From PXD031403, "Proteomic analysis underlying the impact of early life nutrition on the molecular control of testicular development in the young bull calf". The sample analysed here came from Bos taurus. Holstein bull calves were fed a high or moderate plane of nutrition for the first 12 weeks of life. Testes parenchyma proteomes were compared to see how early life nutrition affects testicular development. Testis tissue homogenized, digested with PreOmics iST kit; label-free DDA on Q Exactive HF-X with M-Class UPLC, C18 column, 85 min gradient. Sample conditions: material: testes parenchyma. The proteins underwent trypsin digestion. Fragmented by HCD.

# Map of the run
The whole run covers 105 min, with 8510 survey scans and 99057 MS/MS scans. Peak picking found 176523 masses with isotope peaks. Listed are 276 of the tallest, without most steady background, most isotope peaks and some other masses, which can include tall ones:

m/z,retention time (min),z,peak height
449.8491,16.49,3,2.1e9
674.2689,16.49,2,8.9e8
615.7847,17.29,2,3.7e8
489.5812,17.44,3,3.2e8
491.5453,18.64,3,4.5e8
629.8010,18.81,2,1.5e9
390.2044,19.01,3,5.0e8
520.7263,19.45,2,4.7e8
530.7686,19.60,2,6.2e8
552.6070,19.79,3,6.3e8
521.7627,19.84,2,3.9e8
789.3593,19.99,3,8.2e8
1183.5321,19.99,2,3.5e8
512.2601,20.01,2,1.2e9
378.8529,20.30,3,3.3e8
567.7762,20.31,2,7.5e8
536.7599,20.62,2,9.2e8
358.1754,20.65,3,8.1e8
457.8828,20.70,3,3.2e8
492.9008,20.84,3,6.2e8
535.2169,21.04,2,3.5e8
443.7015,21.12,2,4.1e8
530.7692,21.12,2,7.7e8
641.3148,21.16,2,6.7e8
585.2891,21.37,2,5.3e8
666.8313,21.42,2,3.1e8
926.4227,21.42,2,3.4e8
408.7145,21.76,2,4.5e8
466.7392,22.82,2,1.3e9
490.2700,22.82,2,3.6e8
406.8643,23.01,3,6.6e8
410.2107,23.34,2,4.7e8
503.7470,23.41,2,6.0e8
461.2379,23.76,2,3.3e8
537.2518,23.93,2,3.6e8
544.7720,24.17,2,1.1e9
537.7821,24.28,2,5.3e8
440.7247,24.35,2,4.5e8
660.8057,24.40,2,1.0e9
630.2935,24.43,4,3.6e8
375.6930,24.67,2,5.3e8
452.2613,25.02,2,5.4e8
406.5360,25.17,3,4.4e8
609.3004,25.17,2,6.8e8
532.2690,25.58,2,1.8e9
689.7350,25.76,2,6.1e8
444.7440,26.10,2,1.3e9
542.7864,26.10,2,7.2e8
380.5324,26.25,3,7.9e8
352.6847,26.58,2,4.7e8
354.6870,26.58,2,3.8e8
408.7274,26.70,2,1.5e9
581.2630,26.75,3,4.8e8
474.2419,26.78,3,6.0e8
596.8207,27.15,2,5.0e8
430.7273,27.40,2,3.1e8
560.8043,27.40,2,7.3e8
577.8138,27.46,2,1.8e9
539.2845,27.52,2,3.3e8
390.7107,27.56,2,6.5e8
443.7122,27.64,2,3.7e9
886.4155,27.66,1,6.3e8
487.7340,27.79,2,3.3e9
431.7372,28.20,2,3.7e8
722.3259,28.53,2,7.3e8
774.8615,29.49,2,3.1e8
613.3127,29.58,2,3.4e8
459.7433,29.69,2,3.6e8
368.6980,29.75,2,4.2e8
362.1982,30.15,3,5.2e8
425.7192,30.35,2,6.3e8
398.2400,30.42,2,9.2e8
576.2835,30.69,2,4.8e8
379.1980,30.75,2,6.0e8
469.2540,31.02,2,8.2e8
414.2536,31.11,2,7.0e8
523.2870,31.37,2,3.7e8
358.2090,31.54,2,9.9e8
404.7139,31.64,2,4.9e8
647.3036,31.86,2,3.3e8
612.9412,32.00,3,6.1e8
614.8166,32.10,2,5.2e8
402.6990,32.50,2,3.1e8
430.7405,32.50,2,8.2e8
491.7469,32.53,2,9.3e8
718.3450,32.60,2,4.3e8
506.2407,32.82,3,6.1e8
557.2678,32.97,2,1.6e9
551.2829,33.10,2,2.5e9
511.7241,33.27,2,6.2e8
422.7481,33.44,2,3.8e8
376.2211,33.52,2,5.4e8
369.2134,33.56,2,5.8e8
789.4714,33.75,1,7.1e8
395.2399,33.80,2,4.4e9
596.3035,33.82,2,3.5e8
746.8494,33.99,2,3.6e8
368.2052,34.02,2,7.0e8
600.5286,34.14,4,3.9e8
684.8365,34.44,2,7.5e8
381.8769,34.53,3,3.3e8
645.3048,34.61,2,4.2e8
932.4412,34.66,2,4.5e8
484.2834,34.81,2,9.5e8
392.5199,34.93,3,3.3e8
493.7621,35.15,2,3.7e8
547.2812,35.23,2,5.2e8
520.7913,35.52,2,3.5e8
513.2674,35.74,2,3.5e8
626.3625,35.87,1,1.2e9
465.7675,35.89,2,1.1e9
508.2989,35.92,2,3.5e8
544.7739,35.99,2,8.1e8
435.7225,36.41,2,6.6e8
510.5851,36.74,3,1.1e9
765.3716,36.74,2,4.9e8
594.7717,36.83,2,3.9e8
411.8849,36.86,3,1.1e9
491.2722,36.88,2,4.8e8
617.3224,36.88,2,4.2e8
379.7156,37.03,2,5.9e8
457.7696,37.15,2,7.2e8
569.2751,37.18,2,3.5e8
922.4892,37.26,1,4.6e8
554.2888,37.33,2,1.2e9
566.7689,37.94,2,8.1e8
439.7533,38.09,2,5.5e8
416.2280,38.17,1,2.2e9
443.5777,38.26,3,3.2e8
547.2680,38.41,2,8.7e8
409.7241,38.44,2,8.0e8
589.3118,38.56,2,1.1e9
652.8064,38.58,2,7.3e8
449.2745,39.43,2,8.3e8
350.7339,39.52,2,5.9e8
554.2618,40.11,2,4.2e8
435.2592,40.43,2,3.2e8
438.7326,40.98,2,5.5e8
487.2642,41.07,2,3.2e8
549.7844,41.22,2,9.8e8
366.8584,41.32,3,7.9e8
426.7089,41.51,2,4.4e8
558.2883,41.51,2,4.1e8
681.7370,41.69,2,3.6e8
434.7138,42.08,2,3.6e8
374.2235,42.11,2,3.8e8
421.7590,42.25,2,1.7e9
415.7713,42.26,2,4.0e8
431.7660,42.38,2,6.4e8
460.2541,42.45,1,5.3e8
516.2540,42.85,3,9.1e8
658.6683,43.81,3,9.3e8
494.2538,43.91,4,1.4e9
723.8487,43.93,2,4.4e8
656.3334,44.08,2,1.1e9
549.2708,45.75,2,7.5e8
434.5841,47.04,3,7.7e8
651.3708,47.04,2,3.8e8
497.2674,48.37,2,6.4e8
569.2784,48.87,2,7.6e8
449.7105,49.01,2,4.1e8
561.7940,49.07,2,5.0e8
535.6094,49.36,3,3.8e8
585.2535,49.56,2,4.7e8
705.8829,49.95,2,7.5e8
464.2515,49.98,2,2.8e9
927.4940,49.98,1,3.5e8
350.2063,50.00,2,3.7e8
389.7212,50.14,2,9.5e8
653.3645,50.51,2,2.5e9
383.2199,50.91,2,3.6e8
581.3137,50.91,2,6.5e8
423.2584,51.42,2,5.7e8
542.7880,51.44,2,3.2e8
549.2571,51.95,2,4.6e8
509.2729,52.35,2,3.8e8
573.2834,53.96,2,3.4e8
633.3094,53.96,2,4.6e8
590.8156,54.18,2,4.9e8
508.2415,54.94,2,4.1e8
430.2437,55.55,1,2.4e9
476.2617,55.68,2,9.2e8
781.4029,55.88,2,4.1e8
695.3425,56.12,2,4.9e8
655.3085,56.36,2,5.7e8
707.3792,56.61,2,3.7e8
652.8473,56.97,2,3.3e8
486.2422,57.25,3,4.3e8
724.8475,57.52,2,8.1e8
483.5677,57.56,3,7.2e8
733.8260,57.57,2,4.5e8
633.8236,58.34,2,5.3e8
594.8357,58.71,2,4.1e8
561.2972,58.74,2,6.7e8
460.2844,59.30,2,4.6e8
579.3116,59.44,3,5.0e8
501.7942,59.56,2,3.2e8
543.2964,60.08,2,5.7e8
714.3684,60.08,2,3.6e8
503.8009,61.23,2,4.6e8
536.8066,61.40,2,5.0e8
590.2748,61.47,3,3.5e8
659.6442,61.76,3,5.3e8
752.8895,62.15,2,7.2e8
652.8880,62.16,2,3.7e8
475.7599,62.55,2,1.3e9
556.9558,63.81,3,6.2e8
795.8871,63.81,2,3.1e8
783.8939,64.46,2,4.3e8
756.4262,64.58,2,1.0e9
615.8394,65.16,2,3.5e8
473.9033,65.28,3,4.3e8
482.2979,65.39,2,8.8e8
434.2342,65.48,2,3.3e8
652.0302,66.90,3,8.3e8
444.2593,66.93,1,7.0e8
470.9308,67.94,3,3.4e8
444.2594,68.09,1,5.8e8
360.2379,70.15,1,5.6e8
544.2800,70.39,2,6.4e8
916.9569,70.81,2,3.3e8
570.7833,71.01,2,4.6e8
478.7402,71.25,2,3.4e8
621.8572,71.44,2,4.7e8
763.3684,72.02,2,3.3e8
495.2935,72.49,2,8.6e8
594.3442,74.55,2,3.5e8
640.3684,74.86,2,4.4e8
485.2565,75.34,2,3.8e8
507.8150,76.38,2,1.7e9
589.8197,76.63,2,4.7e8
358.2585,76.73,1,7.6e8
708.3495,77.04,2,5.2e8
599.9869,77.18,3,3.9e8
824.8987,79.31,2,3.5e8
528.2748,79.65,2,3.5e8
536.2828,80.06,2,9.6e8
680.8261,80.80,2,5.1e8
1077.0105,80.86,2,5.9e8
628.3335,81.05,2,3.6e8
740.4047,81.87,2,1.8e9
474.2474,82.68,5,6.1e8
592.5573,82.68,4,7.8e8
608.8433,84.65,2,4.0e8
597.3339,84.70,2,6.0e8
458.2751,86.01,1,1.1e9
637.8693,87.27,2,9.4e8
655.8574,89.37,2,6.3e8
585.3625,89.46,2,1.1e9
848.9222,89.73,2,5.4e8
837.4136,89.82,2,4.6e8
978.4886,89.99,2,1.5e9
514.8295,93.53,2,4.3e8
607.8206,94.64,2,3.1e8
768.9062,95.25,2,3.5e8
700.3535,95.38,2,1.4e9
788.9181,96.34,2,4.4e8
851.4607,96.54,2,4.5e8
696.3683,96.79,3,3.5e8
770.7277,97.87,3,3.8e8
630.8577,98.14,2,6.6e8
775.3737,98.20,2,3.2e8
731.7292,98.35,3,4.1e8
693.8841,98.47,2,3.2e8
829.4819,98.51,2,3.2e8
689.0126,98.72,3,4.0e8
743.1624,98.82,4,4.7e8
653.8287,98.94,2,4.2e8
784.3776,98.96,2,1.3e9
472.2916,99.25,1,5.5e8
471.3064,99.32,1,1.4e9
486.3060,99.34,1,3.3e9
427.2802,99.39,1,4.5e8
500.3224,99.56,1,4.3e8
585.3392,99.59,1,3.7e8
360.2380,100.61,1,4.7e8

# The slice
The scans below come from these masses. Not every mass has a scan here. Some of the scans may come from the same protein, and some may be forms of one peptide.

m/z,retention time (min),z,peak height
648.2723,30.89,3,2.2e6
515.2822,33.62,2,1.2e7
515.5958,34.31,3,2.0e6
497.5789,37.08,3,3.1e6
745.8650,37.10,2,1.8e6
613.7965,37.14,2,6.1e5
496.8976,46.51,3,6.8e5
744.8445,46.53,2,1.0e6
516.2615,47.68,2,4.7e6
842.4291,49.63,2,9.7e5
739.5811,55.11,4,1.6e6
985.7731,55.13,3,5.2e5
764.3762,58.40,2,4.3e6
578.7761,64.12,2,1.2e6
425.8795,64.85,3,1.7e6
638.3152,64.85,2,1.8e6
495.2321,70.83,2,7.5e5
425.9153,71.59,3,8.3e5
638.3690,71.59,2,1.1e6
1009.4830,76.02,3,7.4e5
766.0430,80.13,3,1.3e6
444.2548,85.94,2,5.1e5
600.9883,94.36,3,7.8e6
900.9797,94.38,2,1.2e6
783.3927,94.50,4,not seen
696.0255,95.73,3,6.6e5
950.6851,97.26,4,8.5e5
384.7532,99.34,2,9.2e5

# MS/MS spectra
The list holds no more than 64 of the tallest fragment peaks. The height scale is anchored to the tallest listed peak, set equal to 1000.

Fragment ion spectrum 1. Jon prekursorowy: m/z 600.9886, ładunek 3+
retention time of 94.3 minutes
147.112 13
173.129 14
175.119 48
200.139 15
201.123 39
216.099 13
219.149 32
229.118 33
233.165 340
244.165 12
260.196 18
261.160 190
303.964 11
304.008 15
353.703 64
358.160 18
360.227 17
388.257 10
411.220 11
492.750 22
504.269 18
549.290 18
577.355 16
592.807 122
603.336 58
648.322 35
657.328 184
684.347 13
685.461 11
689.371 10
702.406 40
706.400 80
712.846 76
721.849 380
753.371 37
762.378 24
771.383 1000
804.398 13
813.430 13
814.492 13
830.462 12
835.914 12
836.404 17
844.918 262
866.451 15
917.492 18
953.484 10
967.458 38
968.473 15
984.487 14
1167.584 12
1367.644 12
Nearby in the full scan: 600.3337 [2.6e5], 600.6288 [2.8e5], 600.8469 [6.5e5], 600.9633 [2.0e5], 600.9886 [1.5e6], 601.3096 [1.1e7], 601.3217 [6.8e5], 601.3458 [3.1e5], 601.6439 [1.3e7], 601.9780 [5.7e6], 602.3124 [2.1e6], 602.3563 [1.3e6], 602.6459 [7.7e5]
Best candidate: NLTHFASLSQVVDELK
Confidence in the match: 99%
Lower-ranked matches: none in contention
Source protein: EPM2A interacting protein 1 (EPM2AIP1, A0AAA9T2N9)
Matched peaks: 771.383 b7, 603.336 y5, 702.406 y6, 753.371 b7-18, 762.378 b14-18^2+, 917.492 y8, 504.269 y4, 358.160 int(DEL), 260.196 y2, 866.451 b8-18, 200.139 a2, 147.112 y1, 684.347 b6, 813.430 y7-17, 830.462 y7, 953.484 b9-18
Likely interfering peptide: LFVEESIYDEFVRR (3+, m/z 601.31): 175.119 y1, 261.160 b2, 360.227 b3, 577.355 y4, 706.400 y5, 984.487 y7

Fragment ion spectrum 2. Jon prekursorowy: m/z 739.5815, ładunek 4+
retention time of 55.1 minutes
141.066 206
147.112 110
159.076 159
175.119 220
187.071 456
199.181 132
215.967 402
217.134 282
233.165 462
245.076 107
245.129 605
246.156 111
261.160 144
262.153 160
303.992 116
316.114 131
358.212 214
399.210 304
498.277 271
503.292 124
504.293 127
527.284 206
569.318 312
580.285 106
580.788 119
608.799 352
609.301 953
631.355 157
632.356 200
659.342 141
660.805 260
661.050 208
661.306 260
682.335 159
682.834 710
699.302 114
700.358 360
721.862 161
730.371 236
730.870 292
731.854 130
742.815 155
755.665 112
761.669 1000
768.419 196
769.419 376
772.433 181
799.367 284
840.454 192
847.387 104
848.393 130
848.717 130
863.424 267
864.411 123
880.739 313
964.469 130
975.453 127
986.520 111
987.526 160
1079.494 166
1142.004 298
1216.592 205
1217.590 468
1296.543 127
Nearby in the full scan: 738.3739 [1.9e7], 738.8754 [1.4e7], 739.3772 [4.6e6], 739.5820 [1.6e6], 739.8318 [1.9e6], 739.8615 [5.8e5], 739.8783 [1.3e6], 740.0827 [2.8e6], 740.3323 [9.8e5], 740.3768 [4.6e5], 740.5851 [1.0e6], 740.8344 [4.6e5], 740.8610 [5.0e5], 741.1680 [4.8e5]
Best candidate: ADEPFIPSRGDSAQSTGC[+57.0215]DTYMAVHSR
Confidence in the match: 99%
Lower-ranked matches: none in contention
Source protein: Placenta-specific protein 9 (PLAC9, Q2TBK3)
Matched peaks: 761.669 y21^3+, 245.129 y2-17, 187.071 b2, 700.358 y6, 880.739 y24^3+, 569.318 y5, 399.210 y3, 1142.004 y21^2+, 799.367 y22^3+, 498.277 y4, 863.424 y7, 661.306 y24^4+ 13C2, 660.805 y24^4+, 175.119 y1, 358.212 int(PFI), 661.050 y24^4+ 13C, 1079.494 y9, 262.153 y2, 159.076 a2, 742.815 y13^2+, 316.114 b3, 964.469 y8, 848.393 y23^3+, 1296.543 y11, 699.302 y12^2+

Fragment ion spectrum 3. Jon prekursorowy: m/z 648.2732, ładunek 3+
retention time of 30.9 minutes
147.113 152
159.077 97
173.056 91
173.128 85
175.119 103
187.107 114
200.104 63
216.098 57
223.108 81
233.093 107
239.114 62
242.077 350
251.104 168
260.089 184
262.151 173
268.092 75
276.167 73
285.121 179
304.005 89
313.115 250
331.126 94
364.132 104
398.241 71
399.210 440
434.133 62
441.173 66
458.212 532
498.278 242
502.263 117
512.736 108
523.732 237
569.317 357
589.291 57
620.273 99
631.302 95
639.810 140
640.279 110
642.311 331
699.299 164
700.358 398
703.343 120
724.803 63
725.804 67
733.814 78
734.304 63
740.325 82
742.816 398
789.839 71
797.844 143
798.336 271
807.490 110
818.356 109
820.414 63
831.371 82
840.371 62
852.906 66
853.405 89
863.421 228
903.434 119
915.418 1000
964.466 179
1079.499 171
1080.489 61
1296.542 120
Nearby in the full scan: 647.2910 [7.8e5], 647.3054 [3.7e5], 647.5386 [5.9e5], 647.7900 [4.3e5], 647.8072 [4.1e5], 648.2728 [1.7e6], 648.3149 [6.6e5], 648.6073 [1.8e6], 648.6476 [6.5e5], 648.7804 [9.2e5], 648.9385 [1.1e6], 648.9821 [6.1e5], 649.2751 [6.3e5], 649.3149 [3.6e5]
Against scan 2, this peptide measures about 1012.50 Da lighter. The peaks in common include that scan's y5, y6, y7, y8, y9, y11, y12^2+ and y13^2+.
Best candidate: GDSAQSTGC[+57.0215]DTYMAVHSR
Confidence in the match: 99%
Lower-ranked matches: none in contention
Source protein: Placenta-specific protein 9 (PLAC9, Q2TBK3)
Matched peaks: 399.210 y3, 700.358 y6, 742.816 y13^2+, 569.317 y5, 242.077 b3-18, 798.336 y14-17^2+, 313.115 b4-18, 498.278 y4, 863.421 y7, 260.089 b3, 964.466 y8, 262.151 y2, 1079.499 y9, 699.299 y12^2+, 797.844 y14-18^2+, 1296.542 y11, 175.119 y1, 620.273 y10^2+, 159.077 int(SA), 331.126 b4, 173.056 b2, 733.814 y13-18^2+, 441.173 b5-18, 200.104 int(AQ), 734.304 y13-17^2+, 434.133 int(TGC[+57.0215]D), 216.098 int(QS)

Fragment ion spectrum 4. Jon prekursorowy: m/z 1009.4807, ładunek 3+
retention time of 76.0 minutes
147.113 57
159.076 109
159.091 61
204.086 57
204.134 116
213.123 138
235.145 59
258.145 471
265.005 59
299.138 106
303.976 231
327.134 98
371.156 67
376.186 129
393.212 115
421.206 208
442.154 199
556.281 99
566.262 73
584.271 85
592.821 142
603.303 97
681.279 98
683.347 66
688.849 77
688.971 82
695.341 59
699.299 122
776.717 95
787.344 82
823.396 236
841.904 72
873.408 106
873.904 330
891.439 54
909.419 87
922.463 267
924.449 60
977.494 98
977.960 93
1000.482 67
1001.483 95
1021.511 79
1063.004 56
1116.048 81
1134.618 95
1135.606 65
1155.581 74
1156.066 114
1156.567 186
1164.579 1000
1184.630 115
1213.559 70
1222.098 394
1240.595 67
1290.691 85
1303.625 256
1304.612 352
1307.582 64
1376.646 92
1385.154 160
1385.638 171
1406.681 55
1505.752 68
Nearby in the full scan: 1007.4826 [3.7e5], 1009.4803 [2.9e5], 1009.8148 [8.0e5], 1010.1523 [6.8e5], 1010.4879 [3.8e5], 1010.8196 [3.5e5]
Best candidate: TGVYYDPSC[+57.0215]TQNVNHGVLVVGYGNLDGK
Confidence in the match: 99%
Lower-ranked matches: none in contention
Source protein: Cathepsin S (CTSS, P25326)
Matched peaks: 1164.579 y22^2+, 258.145 b3, 1222.098 y23^2+, 922.463 y9, 1303.625 y24^2+, 823.396 y8, 421.206 b4, 1156.567 y22-17^2+ 13C, 1385.154 y25^2+, 699.299 b6, 204.134 y2, 393.212 a4, 1156.066 y22-17^2+, 159.076 b2, 299.138 int(YY-28), 681.279 b6-18, 327.134 int(YY), 603.303 y6, 1134.618 y11, 1376.646 y25-17^2+, 584.271 b5, 1290.691 y13, 1116.048 y21^2+, 1155.581 y22-18^2+, 566.262 b5-18, 1213.559 y23-17^2+, 147.113 y1

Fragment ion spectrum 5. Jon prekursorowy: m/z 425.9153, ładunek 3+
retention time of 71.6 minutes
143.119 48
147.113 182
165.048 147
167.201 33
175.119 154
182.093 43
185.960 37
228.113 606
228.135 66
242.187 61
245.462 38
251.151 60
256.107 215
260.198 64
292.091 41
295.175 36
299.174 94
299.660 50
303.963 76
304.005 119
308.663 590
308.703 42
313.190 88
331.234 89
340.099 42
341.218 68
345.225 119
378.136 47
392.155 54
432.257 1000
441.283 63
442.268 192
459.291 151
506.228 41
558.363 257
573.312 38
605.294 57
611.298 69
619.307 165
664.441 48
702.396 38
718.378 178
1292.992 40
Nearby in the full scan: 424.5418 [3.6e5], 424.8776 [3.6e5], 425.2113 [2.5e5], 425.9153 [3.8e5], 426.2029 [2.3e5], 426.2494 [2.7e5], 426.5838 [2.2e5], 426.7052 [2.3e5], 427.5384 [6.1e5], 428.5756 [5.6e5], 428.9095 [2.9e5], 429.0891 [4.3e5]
Best candidate: IKFDDVVQAIK
Confidence in the match: 99%
Lower-ranked matches: none in contention
Source protein: 1-phosphatidylinositol 4,5-bisphosphate phosphodiesterase gamma (PLCG2, A0AAA9S613)
Matched peaks: 558.363 y5, 442.268 y4-17, 147.113 y1, 718.378 b6, 619.307 b5, 459.291 y4, 299.174 int(VQA), 331.234 y3, 313.190 int(QAI), 260.198 y2, 441.283 y4-18, 242.187 b2, 506.228 int(KFDD), 573.312 y10-17^2+

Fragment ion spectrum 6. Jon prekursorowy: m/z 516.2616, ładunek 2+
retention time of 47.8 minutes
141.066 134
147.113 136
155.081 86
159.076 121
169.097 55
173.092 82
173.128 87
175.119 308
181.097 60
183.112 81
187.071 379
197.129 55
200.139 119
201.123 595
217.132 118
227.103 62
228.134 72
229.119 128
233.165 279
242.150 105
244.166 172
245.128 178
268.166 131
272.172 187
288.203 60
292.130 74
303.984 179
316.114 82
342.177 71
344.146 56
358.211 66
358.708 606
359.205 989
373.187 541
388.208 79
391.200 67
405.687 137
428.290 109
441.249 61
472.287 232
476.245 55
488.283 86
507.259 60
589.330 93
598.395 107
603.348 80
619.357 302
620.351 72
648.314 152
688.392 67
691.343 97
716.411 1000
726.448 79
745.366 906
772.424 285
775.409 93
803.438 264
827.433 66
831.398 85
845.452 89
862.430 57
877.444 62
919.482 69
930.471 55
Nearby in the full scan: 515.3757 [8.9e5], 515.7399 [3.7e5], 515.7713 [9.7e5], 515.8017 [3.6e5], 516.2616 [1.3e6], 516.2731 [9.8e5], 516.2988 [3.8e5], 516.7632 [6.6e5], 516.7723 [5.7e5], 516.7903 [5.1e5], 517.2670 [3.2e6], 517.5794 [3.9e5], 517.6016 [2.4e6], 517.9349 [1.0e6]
Relative to scan 2, this peptide measures about 1923.79 Da lighter. Shared peaks include scan 2's b2, b3 and y1.
Best candidate: ADEPFIPSR
Confidence in the match: 99%
Lower-ranked matches: none in contention
Source protein: Placenta-specific protein 9 (PLAC9, Q2TBK3)
Matched peaks: 716.411 y6, 359.205 y3, 358.708 y6^2+, 187.071 b2, 175.119 y1, 619.357 y5, 472.287 y4, 245.128 y2-17, 159.076 a2, 845.452 y7, 316.114 b3, 228.134 y4-17^2+, 342.177 y3-17, 827.433 y7-18, 358.211 int(PFI), 507.259 prec-18^2+

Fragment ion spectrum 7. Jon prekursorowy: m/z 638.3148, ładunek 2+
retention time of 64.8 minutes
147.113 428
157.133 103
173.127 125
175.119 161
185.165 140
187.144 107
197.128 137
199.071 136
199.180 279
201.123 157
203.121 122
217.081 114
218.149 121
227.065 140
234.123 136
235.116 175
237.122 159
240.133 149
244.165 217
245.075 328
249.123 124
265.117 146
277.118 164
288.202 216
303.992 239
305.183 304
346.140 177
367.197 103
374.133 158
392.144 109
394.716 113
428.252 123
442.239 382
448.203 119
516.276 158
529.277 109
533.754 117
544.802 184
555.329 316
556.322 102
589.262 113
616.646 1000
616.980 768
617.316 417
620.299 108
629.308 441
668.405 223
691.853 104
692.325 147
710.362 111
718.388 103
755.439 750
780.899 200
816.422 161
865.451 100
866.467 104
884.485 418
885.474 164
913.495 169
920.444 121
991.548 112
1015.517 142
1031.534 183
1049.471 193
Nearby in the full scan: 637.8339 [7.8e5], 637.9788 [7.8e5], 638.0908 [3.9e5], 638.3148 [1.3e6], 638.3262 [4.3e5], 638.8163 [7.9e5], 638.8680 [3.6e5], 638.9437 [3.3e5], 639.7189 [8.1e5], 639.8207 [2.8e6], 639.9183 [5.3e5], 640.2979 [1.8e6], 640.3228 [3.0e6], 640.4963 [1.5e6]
Best candidate: EDFESLLHSAK
Confidence in the match: 99%
Lower-ranked matches: none in contention
Source protein: SLC3A2 protein (SLC3A2, Q08DL0)
Matched peaks: 755.439 y7, 629.308 prec-18^2+, 147.113 y1, 884.485 y8, 442.239 y4, 245.075 b2, 555.329 y5, 305.183 y3, 668.405 y6, 1031.534 y9, 516.276 y9^2+, 374.133 b3-18, 201.123 y2-17, 227.065 b2-18, 218.149 y2, 217.081 a2, 392.144 b3, 866.467 y8-18

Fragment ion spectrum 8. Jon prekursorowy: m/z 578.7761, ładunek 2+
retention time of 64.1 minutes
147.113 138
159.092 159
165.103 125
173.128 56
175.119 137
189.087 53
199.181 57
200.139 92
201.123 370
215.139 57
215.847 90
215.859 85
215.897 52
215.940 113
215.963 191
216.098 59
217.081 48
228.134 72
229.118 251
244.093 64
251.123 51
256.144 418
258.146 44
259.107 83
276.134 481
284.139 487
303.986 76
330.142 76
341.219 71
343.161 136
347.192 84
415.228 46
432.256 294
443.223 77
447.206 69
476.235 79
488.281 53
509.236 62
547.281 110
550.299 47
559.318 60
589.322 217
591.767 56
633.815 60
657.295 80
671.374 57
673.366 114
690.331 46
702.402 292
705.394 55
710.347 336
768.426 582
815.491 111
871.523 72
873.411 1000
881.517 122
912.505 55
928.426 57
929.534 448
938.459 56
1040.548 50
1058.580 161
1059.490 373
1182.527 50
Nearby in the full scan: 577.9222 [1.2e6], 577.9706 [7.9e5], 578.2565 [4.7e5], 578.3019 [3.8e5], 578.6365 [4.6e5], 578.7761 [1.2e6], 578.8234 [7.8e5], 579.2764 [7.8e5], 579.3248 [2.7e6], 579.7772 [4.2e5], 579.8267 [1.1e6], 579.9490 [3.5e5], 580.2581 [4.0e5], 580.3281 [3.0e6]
Best candidate: PWYYDGLSR
Confidence in the match: 99%
Lower-ranked matches: none in contention
Source protein: 1-phosphatidylinositol 4,5-bisphosphate phosphodiesterase gamma (PLCG2, A0AAA9S613)
Matched peaks: 873.411 y7, 284.139 b2, 256.144 a2, 1059.490 y8, 710.347 y6, 432.256 y4, 159.092 immonium W, 175.119 y1, 547.281 y5, 447.206 b3, 415.228 y4-17, 258.146 int(GLS)

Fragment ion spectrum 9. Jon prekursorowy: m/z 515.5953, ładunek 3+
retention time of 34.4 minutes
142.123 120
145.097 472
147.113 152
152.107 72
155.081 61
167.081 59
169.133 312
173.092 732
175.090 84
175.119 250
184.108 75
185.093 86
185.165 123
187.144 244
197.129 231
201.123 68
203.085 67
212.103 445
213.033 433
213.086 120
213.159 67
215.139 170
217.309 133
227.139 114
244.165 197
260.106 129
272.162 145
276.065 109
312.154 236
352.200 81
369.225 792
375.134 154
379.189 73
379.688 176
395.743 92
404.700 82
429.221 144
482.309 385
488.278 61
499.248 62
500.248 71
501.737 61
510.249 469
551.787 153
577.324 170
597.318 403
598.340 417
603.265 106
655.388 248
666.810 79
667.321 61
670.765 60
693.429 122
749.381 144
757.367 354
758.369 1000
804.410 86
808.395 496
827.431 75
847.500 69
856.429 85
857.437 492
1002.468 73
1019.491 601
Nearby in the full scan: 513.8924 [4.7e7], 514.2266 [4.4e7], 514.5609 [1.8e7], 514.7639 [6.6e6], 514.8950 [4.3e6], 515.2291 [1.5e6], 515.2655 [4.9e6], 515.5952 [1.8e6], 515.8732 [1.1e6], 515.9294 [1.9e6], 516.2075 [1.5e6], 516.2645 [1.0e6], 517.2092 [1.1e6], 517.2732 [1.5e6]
Best candidate: LTDPVPNPNPHESK
Confidence in the match: 80%
Lower-ranked matches: other 20%
Source protein: 1-phosphatidylinositol 4,5-bisphosphate phosphodiesterase gamma (PLCG2, A0AAA9S613), if the peptide is right
Matched peaks: 173.092 y3-18^2+, 1019.491 y9, 808.395 y7, 510.249 y9^2+, 187.144 a2, 312.154 b3-18, 197.129 b2-18, 215.139 b2, 147.113 y1, 404.700 y7^2+, 1002.468 y9-17, 500.248 y4, 501.737 y9-17^2+

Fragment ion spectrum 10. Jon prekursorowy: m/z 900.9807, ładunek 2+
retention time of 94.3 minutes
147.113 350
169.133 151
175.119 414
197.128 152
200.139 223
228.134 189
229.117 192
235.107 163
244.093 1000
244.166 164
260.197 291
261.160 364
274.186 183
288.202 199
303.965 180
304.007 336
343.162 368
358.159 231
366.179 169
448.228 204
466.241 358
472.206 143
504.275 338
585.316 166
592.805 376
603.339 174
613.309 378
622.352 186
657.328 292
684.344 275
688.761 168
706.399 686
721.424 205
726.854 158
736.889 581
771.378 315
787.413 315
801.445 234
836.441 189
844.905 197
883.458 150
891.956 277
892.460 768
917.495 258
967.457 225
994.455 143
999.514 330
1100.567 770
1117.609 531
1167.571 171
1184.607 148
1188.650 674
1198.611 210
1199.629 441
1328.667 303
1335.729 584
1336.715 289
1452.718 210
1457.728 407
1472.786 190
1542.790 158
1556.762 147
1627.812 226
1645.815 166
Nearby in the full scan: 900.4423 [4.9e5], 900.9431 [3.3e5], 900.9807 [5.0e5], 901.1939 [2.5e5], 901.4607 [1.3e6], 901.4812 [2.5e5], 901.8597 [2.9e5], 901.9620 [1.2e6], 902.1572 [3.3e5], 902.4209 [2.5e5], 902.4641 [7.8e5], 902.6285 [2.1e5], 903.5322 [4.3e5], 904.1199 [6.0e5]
The same neutral mass as scan 1, at another charge and at about the same time. Recurring here: that scan's b6, b7, y1, y2, y5 and y8.
Best candidate: NLTHFASLSQVVDELK
Confidence in the match: 99%
Lower-ranked matches: none in contention
Source protein: EPM2A interacting protein 1 (EPM2AIP1, A0AAA9T2N9)
Matched peaks: 892.460 prec-17^2+, 1188.650 y11, 736.889 y13^2+, 1117.609 y10, 613.309 b5, 466.241 b4, 147.113 y1, 771.378 b7, 787.413 y14^2+, 260.197 y2, 684.344 b6, 917.495 y8, 358.159 int(DEL), 200.139 a2, 1198.611 b11, 448.228 b4-18, 1472.786 y13, 228.134 b2, 603.339 y5, 585.316 a5

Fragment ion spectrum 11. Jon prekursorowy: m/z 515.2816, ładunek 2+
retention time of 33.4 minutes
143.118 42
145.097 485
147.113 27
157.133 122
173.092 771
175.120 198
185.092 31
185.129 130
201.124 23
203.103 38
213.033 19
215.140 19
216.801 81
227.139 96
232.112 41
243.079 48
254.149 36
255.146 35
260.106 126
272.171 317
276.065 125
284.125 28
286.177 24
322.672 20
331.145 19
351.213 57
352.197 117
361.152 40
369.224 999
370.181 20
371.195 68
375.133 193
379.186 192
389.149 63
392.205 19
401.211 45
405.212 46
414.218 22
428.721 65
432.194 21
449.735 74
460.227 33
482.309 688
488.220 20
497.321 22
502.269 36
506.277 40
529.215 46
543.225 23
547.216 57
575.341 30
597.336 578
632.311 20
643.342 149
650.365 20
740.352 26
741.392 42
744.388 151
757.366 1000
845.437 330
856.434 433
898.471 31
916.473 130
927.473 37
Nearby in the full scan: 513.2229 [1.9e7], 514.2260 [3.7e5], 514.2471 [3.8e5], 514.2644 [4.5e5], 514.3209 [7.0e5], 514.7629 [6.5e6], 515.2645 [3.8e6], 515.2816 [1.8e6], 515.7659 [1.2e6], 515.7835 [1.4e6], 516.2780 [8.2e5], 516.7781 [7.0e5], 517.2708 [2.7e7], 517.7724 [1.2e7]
Best candidate: IATTEIEPR
Confidence in the match: 99%
Lower-ranked matches: none in contention
Source protein: EPM2A interacting protein 1 (EPM2AIP1, A0AAA9T2N9)
Matched peaks: 845.437 y7, 272.171 y2, 175.120 y1, 744.388 y6, 643.342 y5, 916.473 y8, 185.129 b2, 157.133 a2, 449.735 y8-18^2+, 401.211 y3, 506.277 prec-18^2+, 255.146 y2-17, 898.471 y8-18, 286.177 b3, 414.218 y7-18^2+
Likely interfering peptide: TAVC[+57.0215]DIPPR (2+, m/z 514.76): 173.092 b2, 369.224 y3, 432.194 b4, 482.309 y4, 547.216 b5, 597.336 y5, 757.366 y6, 856.434 y7, 927.473 y8

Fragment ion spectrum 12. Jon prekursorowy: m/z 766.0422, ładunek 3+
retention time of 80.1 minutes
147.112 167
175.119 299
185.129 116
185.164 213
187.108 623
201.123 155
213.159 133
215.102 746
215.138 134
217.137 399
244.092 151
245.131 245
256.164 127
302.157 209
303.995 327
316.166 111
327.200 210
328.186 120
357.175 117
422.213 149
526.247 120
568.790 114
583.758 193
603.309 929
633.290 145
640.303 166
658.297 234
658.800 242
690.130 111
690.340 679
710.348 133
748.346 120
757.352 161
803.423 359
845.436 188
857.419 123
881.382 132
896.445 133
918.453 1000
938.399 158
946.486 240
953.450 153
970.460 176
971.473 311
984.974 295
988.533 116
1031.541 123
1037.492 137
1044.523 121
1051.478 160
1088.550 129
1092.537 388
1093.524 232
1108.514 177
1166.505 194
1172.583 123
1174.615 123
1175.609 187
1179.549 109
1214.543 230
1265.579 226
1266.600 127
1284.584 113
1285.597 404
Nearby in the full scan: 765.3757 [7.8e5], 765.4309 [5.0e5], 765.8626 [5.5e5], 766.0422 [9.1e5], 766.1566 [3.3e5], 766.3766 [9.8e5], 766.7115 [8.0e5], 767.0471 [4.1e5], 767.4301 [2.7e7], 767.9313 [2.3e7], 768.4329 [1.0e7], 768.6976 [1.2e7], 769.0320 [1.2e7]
Best candidate: DVLPDHVGIM[+15.9949]DGIDLSPETTR
Confidence in the match: 99%
Lower-ranked matches: none in contention
Source protein: EPM2A interacting protein 1 (EPM2AIP1, A0AAA9T2N9)
Matched peaks: 918.453 y8, 603.309 y5, 215.102 b2, 690.340 y6, 187.108 a2, 803.423 y7, 175.119 y1, 984.974 y18^2+, 946.486 b9, 1093.524 b10, 1265.579 b12, 185.164 int(VL-28), 302.157 y5^2+, 201.123 int(LS), 633.290 b12^2+, 213.159 int(VL), 1088.550 y10, 1031.541 y9, 328.186 b3

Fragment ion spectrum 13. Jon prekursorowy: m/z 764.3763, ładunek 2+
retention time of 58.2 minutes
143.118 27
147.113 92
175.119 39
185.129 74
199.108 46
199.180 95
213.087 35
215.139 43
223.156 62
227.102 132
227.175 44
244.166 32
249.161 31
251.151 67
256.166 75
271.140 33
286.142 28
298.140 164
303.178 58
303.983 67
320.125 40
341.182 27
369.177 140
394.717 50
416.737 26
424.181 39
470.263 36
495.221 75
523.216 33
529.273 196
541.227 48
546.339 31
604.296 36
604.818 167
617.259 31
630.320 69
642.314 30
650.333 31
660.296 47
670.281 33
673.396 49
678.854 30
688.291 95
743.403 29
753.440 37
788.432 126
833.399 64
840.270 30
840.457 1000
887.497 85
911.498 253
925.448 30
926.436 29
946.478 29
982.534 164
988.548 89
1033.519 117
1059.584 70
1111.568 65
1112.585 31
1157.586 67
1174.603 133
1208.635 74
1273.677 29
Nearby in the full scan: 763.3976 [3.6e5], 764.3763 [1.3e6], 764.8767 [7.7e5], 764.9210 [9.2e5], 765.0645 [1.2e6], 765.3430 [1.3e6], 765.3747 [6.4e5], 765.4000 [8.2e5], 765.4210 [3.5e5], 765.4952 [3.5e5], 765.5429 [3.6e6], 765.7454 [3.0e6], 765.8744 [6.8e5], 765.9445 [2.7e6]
Best candidate: GDFPEAAPLTPEQR
Confidence in the match: 99%
Lower-ranked matches: none in contention
Source protein: EPM2A interacting protein 1 (EPM2AIP1, A0AAA9T2N9)
Matched peaks: 840.457 y7, 911.498 y8, 529.273 y4, 604.818 y11^2+, 298.140 int(PEA), 982.534 y9, 369.177 int(PEAA), 227.102 int(PE), 688.291 b7, 1208.635 y11, 630.320 y5, 1111.568 y10, 303.178 y2, 660.296 a7, 199.108 int(TP), 215.139 int(LT), 320.125 b3, 175.119 y1, 670.281 b7-18, 617.259 b6, 743.403 y6
Likely interfering peptide: HIPVVTQGSNVQSLTQDDGVAK (3+, m/z 765.06): 147.113 y1, 251.151 b2, 546.339 b5, 604.296 y6, 833.399 y8, 946.478 y9, 1033.519 y10

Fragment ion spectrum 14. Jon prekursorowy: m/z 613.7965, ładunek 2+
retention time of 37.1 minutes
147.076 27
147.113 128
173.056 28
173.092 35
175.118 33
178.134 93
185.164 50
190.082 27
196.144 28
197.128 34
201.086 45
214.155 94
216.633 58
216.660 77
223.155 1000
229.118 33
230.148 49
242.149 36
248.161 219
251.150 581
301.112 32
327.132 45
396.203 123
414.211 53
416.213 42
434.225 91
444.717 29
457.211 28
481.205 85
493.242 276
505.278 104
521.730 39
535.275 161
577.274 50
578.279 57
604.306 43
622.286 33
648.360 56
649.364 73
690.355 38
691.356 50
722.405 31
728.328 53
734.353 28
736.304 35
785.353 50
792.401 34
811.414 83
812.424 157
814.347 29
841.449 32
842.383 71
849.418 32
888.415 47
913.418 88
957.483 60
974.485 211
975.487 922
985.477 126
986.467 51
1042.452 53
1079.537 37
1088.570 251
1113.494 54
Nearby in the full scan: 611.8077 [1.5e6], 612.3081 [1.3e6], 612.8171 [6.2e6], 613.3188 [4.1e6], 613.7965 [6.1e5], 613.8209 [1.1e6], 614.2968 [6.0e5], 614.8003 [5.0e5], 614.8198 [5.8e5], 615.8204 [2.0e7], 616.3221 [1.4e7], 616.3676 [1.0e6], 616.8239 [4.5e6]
Best candidate: IRSTM[+15.9949]EGGTMK
Confidence in the match: 85%
Lower-ranked matches: other 15%
Source protein: 1-phosphatidylinositol 4,5-bisphosphate phosphodiesterase gamma (PLCG2, A0AAA9S613)
Matched peaks: 493.242 y5, 147.113 y1, 1113.494 y10, 622.286 y6, 734.353 b6

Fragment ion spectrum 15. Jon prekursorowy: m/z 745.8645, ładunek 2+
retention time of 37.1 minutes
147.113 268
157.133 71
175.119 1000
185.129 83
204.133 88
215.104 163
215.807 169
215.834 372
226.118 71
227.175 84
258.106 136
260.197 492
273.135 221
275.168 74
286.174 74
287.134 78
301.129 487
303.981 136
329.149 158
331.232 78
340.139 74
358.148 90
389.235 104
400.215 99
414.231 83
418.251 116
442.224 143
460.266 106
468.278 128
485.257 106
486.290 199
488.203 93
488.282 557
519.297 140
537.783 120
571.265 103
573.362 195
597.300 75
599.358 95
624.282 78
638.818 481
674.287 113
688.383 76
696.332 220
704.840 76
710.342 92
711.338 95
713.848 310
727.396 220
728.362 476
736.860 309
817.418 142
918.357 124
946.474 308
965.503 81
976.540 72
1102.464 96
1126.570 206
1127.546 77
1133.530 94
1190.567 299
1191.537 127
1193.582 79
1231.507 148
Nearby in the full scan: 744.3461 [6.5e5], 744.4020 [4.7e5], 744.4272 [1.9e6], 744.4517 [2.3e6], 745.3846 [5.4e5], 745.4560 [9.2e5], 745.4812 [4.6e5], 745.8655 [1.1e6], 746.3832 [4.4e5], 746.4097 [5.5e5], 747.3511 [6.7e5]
Best candidate: VDSDKEEDIAELK
Confidence in the match: 99%
Lower-ranked matches: none in contention
Source protein: Rap1 GTPase-GDP dissociation stimulator 1 (RAP1GDS1, Q04173)
Matched peaks: 260.197 y2, 638.818 y11^2+, 736.860 prec-18^2+, 946.474 y8, 147.113 y1, 696.332 y12^2+, 573.362 y5, 215.104 b2, 817.418 y7, 918.357 b8, 537.783 y9^2+, 674.287 b6, 389.235 y3, 400.215 y7-18^2+, 688.383 y6

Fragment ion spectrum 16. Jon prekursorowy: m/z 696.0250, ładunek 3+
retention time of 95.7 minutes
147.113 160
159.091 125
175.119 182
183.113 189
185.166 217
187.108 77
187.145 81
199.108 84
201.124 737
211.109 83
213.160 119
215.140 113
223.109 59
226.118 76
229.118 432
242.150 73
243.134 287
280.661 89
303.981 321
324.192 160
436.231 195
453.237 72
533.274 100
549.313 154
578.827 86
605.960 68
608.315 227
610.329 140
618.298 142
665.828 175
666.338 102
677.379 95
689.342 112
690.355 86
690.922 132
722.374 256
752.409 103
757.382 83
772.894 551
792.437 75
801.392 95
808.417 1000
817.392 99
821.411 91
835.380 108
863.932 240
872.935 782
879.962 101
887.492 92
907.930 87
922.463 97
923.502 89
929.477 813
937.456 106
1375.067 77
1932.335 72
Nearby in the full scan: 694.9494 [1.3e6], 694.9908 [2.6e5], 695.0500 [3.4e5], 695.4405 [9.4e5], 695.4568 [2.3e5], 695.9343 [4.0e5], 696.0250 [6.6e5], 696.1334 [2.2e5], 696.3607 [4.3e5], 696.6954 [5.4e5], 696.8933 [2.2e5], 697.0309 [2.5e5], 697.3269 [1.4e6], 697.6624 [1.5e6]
Best candidate: EVLEATLDRLEQAGAWER
Confidence in the match: 99%
Lower-ranked matches: none in contention
Source protein: Methyltransferase like 27 (METTL27, A0A3Q1LLI2)
Matched peaks: 808.417 y14^2+, 929.477 y16^2+, 872.935 y15^2+, 201.124 a2, 772.894 y13^2+, 229.118 b2, 243.134 int(LE), 722.374 y12^2+, 863.932 y15-18^2+, 608.315 y10^2+, 185.166 int(VL-28), 175.119 y1, 665.828 y11^2+, 324.192 b3-18, 618.298 y5, 159.091 immonium W, 213.160 int(VL), 215.140 int(TL), 689.342 y6, 817.392 y7, 690.355 prec-17^3+, 211.109 b2-18, 187.145 int(TL-28), 453.237 b4-18

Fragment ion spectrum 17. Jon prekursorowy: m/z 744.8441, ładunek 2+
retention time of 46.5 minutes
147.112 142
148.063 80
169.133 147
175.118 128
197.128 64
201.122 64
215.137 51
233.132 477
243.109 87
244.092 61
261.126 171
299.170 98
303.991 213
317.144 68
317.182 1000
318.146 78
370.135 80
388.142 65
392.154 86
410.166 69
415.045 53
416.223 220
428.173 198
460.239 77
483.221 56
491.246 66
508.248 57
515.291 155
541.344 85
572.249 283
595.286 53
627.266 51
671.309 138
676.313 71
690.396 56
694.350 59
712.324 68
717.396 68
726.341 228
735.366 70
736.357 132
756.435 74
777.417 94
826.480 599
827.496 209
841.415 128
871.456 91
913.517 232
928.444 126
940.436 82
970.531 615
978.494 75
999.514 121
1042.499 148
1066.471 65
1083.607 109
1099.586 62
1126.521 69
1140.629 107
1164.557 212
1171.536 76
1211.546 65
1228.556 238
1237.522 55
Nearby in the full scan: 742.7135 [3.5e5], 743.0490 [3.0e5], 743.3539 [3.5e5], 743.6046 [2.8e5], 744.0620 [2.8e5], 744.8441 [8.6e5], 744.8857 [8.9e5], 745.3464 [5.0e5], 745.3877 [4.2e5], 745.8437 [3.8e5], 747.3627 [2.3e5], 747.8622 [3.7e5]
Best candidate: M[+15.9949]IGENSGLVSYM[+15.9949]R
Confidence in the match: 99%
Lower-ranked matches: none in contention
Source protein: EPM2A interacting protein 1 (EPM2AIP1, A0AAA9T2N9)
Matched peaks: 233.132 a2, 572.249 y4, 1228.556 y11, 1164.557 y11-64, 261.126 b2, 1042.499 y9, 671.309 y5, 841.415 y7, 175.118 y1, 928.444 y8, 777.417 y7-64, 318.146 b3, 1171.536 y10, 978.494 y9-64, 1211.546 y11-17, 388.142 int(GENS), 197.128 b2-64, 508.248 y4-64

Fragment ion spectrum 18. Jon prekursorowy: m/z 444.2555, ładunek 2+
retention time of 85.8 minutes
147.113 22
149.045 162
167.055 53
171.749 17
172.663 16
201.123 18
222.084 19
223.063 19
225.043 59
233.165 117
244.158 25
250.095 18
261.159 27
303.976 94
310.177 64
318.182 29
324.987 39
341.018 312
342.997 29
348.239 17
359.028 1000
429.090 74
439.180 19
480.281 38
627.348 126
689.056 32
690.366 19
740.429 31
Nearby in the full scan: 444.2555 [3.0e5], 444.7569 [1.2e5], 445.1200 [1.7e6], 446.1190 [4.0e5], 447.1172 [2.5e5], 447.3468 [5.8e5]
Best candidate: FLFGIYK
Confidence in the match: 99%
Lower-ranked matches: none in contention
Source protein: Lysosomal acid phosphatase (ACP2, Q0P5F0)
Matched peaks: 627.348 y5, 233.165 a2, 310.177 y2, 480.281 y4, 740.429 y6, 261.159 b2, 147.113 y1

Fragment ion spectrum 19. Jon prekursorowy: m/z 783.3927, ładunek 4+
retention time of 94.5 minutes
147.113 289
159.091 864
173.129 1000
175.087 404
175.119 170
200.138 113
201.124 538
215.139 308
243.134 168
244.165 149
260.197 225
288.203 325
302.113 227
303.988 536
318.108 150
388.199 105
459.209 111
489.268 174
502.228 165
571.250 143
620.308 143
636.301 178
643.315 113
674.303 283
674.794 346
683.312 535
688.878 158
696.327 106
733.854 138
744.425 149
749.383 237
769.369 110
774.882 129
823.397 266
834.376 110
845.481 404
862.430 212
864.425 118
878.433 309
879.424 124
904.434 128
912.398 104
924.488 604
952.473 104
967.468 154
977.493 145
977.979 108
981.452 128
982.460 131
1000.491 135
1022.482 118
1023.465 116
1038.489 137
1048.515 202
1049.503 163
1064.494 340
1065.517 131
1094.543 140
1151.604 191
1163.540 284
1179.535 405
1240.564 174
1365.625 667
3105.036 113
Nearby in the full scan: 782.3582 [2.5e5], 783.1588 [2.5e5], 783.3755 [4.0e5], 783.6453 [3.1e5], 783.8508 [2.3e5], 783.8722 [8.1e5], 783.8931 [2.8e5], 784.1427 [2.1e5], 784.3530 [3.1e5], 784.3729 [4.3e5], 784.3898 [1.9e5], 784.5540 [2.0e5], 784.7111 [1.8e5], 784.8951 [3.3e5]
Best candidate: none found

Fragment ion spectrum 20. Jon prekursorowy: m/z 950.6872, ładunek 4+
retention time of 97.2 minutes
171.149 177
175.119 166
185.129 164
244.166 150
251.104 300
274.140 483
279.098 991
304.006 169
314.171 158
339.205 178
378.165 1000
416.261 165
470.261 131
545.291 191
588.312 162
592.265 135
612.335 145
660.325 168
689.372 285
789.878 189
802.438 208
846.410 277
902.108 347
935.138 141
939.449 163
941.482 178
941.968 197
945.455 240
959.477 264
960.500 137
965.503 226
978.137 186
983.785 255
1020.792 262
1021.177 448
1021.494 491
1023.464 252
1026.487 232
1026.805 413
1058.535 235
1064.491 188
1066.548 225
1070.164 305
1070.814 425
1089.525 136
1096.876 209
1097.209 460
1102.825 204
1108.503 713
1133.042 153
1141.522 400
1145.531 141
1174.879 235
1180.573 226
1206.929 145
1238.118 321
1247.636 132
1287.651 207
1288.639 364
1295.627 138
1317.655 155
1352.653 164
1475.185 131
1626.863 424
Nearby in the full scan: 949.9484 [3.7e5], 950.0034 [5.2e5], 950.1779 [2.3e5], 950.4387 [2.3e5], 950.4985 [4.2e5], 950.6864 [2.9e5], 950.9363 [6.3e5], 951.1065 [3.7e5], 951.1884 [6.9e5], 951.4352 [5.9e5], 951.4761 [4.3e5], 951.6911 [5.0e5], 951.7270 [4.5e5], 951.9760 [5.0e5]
Best candidate: YDVVDMQDMNNPLSHYWISSSHNTYLTGDQLR
Confidence in the match: 99%
Lower-ranked matches: none in contention
Source protein: 1-phosphatidylinositol 4,5-bisphosphate phosphodiesterase gamma (PLCG2, A0AAA9S613)
Matched peaks: 378.165 b3, 279.098 b2, 1108.503 y28^3+, 1141.522 y29^3+, 1238.118 y21^2+, 1070.164 y27^3+, 251.104 a2, 846.410 y15^2+, 983.785 y25^3+, 945.455 y24^3+, 1026.487 y26^3+, 1180.573 y10, 965.503 y8, 1066.548 y9, 802.438 y7, 789.878 y14^2+, 175.119 y1, 416.261 y3, 939.449 y16^2+, 588.312 y5, 314.171 int(DVV), 1317.655 y11, 1133.042 y19^2+, 1089.525 y18^2+, 592.265 b5, 1475.185 y25^2+

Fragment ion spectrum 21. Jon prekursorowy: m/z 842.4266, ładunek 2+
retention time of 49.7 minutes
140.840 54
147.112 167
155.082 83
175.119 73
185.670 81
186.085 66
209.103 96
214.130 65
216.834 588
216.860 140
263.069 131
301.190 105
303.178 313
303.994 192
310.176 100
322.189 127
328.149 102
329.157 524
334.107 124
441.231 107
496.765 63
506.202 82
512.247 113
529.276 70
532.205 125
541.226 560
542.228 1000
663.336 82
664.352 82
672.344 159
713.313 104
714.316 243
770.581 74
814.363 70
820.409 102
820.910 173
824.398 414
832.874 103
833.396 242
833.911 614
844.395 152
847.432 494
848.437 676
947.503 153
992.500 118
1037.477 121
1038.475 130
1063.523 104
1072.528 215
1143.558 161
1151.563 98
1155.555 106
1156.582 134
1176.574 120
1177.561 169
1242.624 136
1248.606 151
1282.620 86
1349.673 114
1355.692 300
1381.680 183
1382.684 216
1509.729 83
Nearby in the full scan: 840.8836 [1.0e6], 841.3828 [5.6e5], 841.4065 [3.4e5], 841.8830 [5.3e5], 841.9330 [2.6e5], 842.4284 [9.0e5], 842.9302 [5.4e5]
Compared with scan 13, this peptide measures about 156.10 Da heavier. Shared peaks include scan 13's y1, y2 and y4. Moved by the same mass: that scan's b7 to 844.395 (b8 here).
Best candidate: RGDFPEAAPLTPEQR
Confidence in the match: 90%
Lower-ranked matches: none in contention
Source protein: EPM2A interacting protein 1 (EPM2AIP1, A0AAA9T2N9)
Matched peaks: 833.911 prec-17^2+, 329.157 b3, 303.178 y2, 1355.692 y12, 1382.684 b13 13C, 1381.680 b13, 844.395 b8, 512.247 y4-17, 441.231 int(LTPE), 328.149 int(TPE), 1509.729 b14, 175.119 y1, 529.276 y4, 214.130 b2

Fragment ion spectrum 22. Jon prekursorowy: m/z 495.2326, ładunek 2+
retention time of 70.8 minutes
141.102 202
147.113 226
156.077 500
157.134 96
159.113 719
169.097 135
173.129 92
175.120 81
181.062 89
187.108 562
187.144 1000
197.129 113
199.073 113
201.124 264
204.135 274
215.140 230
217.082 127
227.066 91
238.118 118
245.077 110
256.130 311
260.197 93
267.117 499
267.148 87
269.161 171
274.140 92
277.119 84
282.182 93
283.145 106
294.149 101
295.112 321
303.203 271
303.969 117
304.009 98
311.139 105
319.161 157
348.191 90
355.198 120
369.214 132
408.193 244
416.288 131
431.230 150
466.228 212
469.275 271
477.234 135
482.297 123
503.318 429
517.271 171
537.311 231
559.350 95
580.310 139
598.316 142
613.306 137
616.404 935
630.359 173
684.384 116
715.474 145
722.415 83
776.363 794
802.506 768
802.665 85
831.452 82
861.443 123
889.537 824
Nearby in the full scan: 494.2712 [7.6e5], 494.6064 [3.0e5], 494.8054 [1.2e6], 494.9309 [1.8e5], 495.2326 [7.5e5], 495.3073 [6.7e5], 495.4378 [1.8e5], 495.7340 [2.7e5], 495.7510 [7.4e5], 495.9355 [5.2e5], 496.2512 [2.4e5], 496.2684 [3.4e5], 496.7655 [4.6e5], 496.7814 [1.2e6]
Relative to scan 7, this peptide measures about 286.16 Da lighter. Shared peaks include scan 7's b2. Shifted by that mass: that scan's y4 to 156.077 (y1 here), y5 to 269.161 (y2 here), y7 to 469.275 (y4 here), y8 to 598.316 (y5 here).
Best candidate: EDFESLLH
Confidence in the match: 75%
Lower-ranked matches: other 25%
Source protein: SLC3A2 protein (SLC3A2, Q08DL0), if the peptide is right
Matched peaks: 156.077 y1, 469.275 y4, 269.161 y2, 598.316 y5, 580.310 y5-18, 217.082 a2, 245.077 b2, 227.066 b2-18

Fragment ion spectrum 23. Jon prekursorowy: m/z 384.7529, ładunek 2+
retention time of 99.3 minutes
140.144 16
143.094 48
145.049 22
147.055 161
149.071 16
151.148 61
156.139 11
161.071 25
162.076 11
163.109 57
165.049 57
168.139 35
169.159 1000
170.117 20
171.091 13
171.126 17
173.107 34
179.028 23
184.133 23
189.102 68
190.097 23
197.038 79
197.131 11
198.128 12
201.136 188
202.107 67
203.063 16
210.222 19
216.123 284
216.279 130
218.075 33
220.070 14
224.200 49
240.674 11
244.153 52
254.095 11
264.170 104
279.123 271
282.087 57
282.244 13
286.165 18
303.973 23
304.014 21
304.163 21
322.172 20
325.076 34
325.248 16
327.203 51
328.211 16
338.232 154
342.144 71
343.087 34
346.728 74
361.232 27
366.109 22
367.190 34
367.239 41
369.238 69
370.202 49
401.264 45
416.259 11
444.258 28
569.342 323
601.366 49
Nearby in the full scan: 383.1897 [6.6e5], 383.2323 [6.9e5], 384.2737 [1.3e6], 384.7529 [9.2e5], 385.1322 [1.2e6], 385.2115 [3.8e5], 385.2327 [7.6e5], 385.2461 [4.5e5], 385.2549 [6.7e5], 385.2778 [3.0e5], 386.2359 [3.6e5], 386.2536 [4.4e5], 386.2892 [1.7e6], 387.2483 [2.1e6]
Best candidate: none found

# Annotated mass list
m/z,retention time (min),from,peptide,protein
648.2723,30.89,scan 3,GDSAQSTGC[+57.0215]DTYMAVHSR,PLAC9
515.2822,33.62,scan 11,IATTEIEPR,EPM2AIP1
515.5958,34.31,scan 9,LTDPVPNPNPHESK (uncertain),"PLCG2, if the peptide is right"
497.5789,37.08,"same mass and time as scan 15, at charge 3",VDSDKEEDIAELK,RAP1GDS1
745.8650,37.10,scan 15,VDSDKEEDIAELK,RAP1GDS1
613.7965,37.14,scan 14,IRSTM[+15.9949]EGGTMK,PLCG2
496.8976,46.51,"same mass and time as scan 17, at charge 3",M[+15.9949]IGENSGLVSYM[+15.9949]R,EPM2AIP1
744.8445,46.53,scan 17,M[+15.9949]IGENSGLVSYM[+15.9949]R,EPM2AIP1
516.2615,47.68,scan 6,ADEPFIPSR,PLAC9
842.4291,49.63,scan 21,RGDFPEAAPLTPEQR,EPM2AIP1
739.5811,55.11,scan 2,ADEPFIPSRGDSAQSTGC[+57.0215]DTYMAVHSR,PLAC9
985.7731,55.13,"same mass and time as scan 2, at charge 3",ADEPFIPSRGDSAQSTGC[+57.0215]DTYMAVHSR,PLAC9
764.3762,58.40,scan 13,GDFPEAAPLTPEQR,EPM2AIP1
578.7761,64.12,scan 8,PWYYDGLSR,PLCG2
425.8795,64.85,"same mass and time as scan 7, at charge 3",EDFESLLHSAK,SLC3A2
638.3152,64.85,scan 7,EDFESLLHSAK,SLC3A2
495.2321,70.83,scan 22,EDFESLLH (uncertain),"SLC3A2, if the peptide is right"
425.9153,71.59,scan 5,IKFDDVVQAIK,PLCG2
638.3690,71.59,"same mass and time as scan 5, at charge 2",IKFDDVVQAIK,PLCG2
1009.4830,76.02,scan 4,TGVYYDPSC[+57.0215]TQNVNHGVLVVGYGNLDGK,CTSS
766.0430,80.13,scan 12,DVLPDHVGIM[+15.9949]DGIDLSPETTR,EPM2AIP1
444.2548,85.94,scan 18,FLFGIYK,ACP2
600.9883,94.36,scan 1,NLTHFASLSQVVDELK,EPM2AIP1
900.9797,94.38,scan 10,NLTHFASLSQVVDELK,EPM2AIP1
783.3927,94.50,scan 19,not assigned,-
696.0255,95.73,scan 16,EVLEATLDRLEQAGAWER,METTL27
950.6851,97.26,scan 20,YDVVDMQDMNNPLSHYWISSSHNTYLTGDQLR,PLCG2
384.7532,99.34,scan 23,not assigned,-

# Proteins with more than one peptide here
- Scans 1, 10, 11, 12, 13, 17 and 21: 6 peptides of EPM2A interacting protein 1 (EPM2AIP1, A0AAA9T2N9). These scans cover residues 83-97, 132-152, 253-265, 431-446 and 587-595 of its 608 residues.
- Scans 2, 3 and 6: 3 peptides of Placenta-specific protein 9 (PLAC9, Q2TBK3). These scans cover residues 22-48 of its 100 residues.
- Scans 5, 8, 14 and 20: 4 peptides of 1-phosphatidylinositol 4,5-bisphosphate phosphodiesterase gamma (PLCG2, A0AAA9S613). These scans cover residues 361-392, 435-445, 643-653 and 700-708 of its 1320 residues. Scan 9 may belong here too.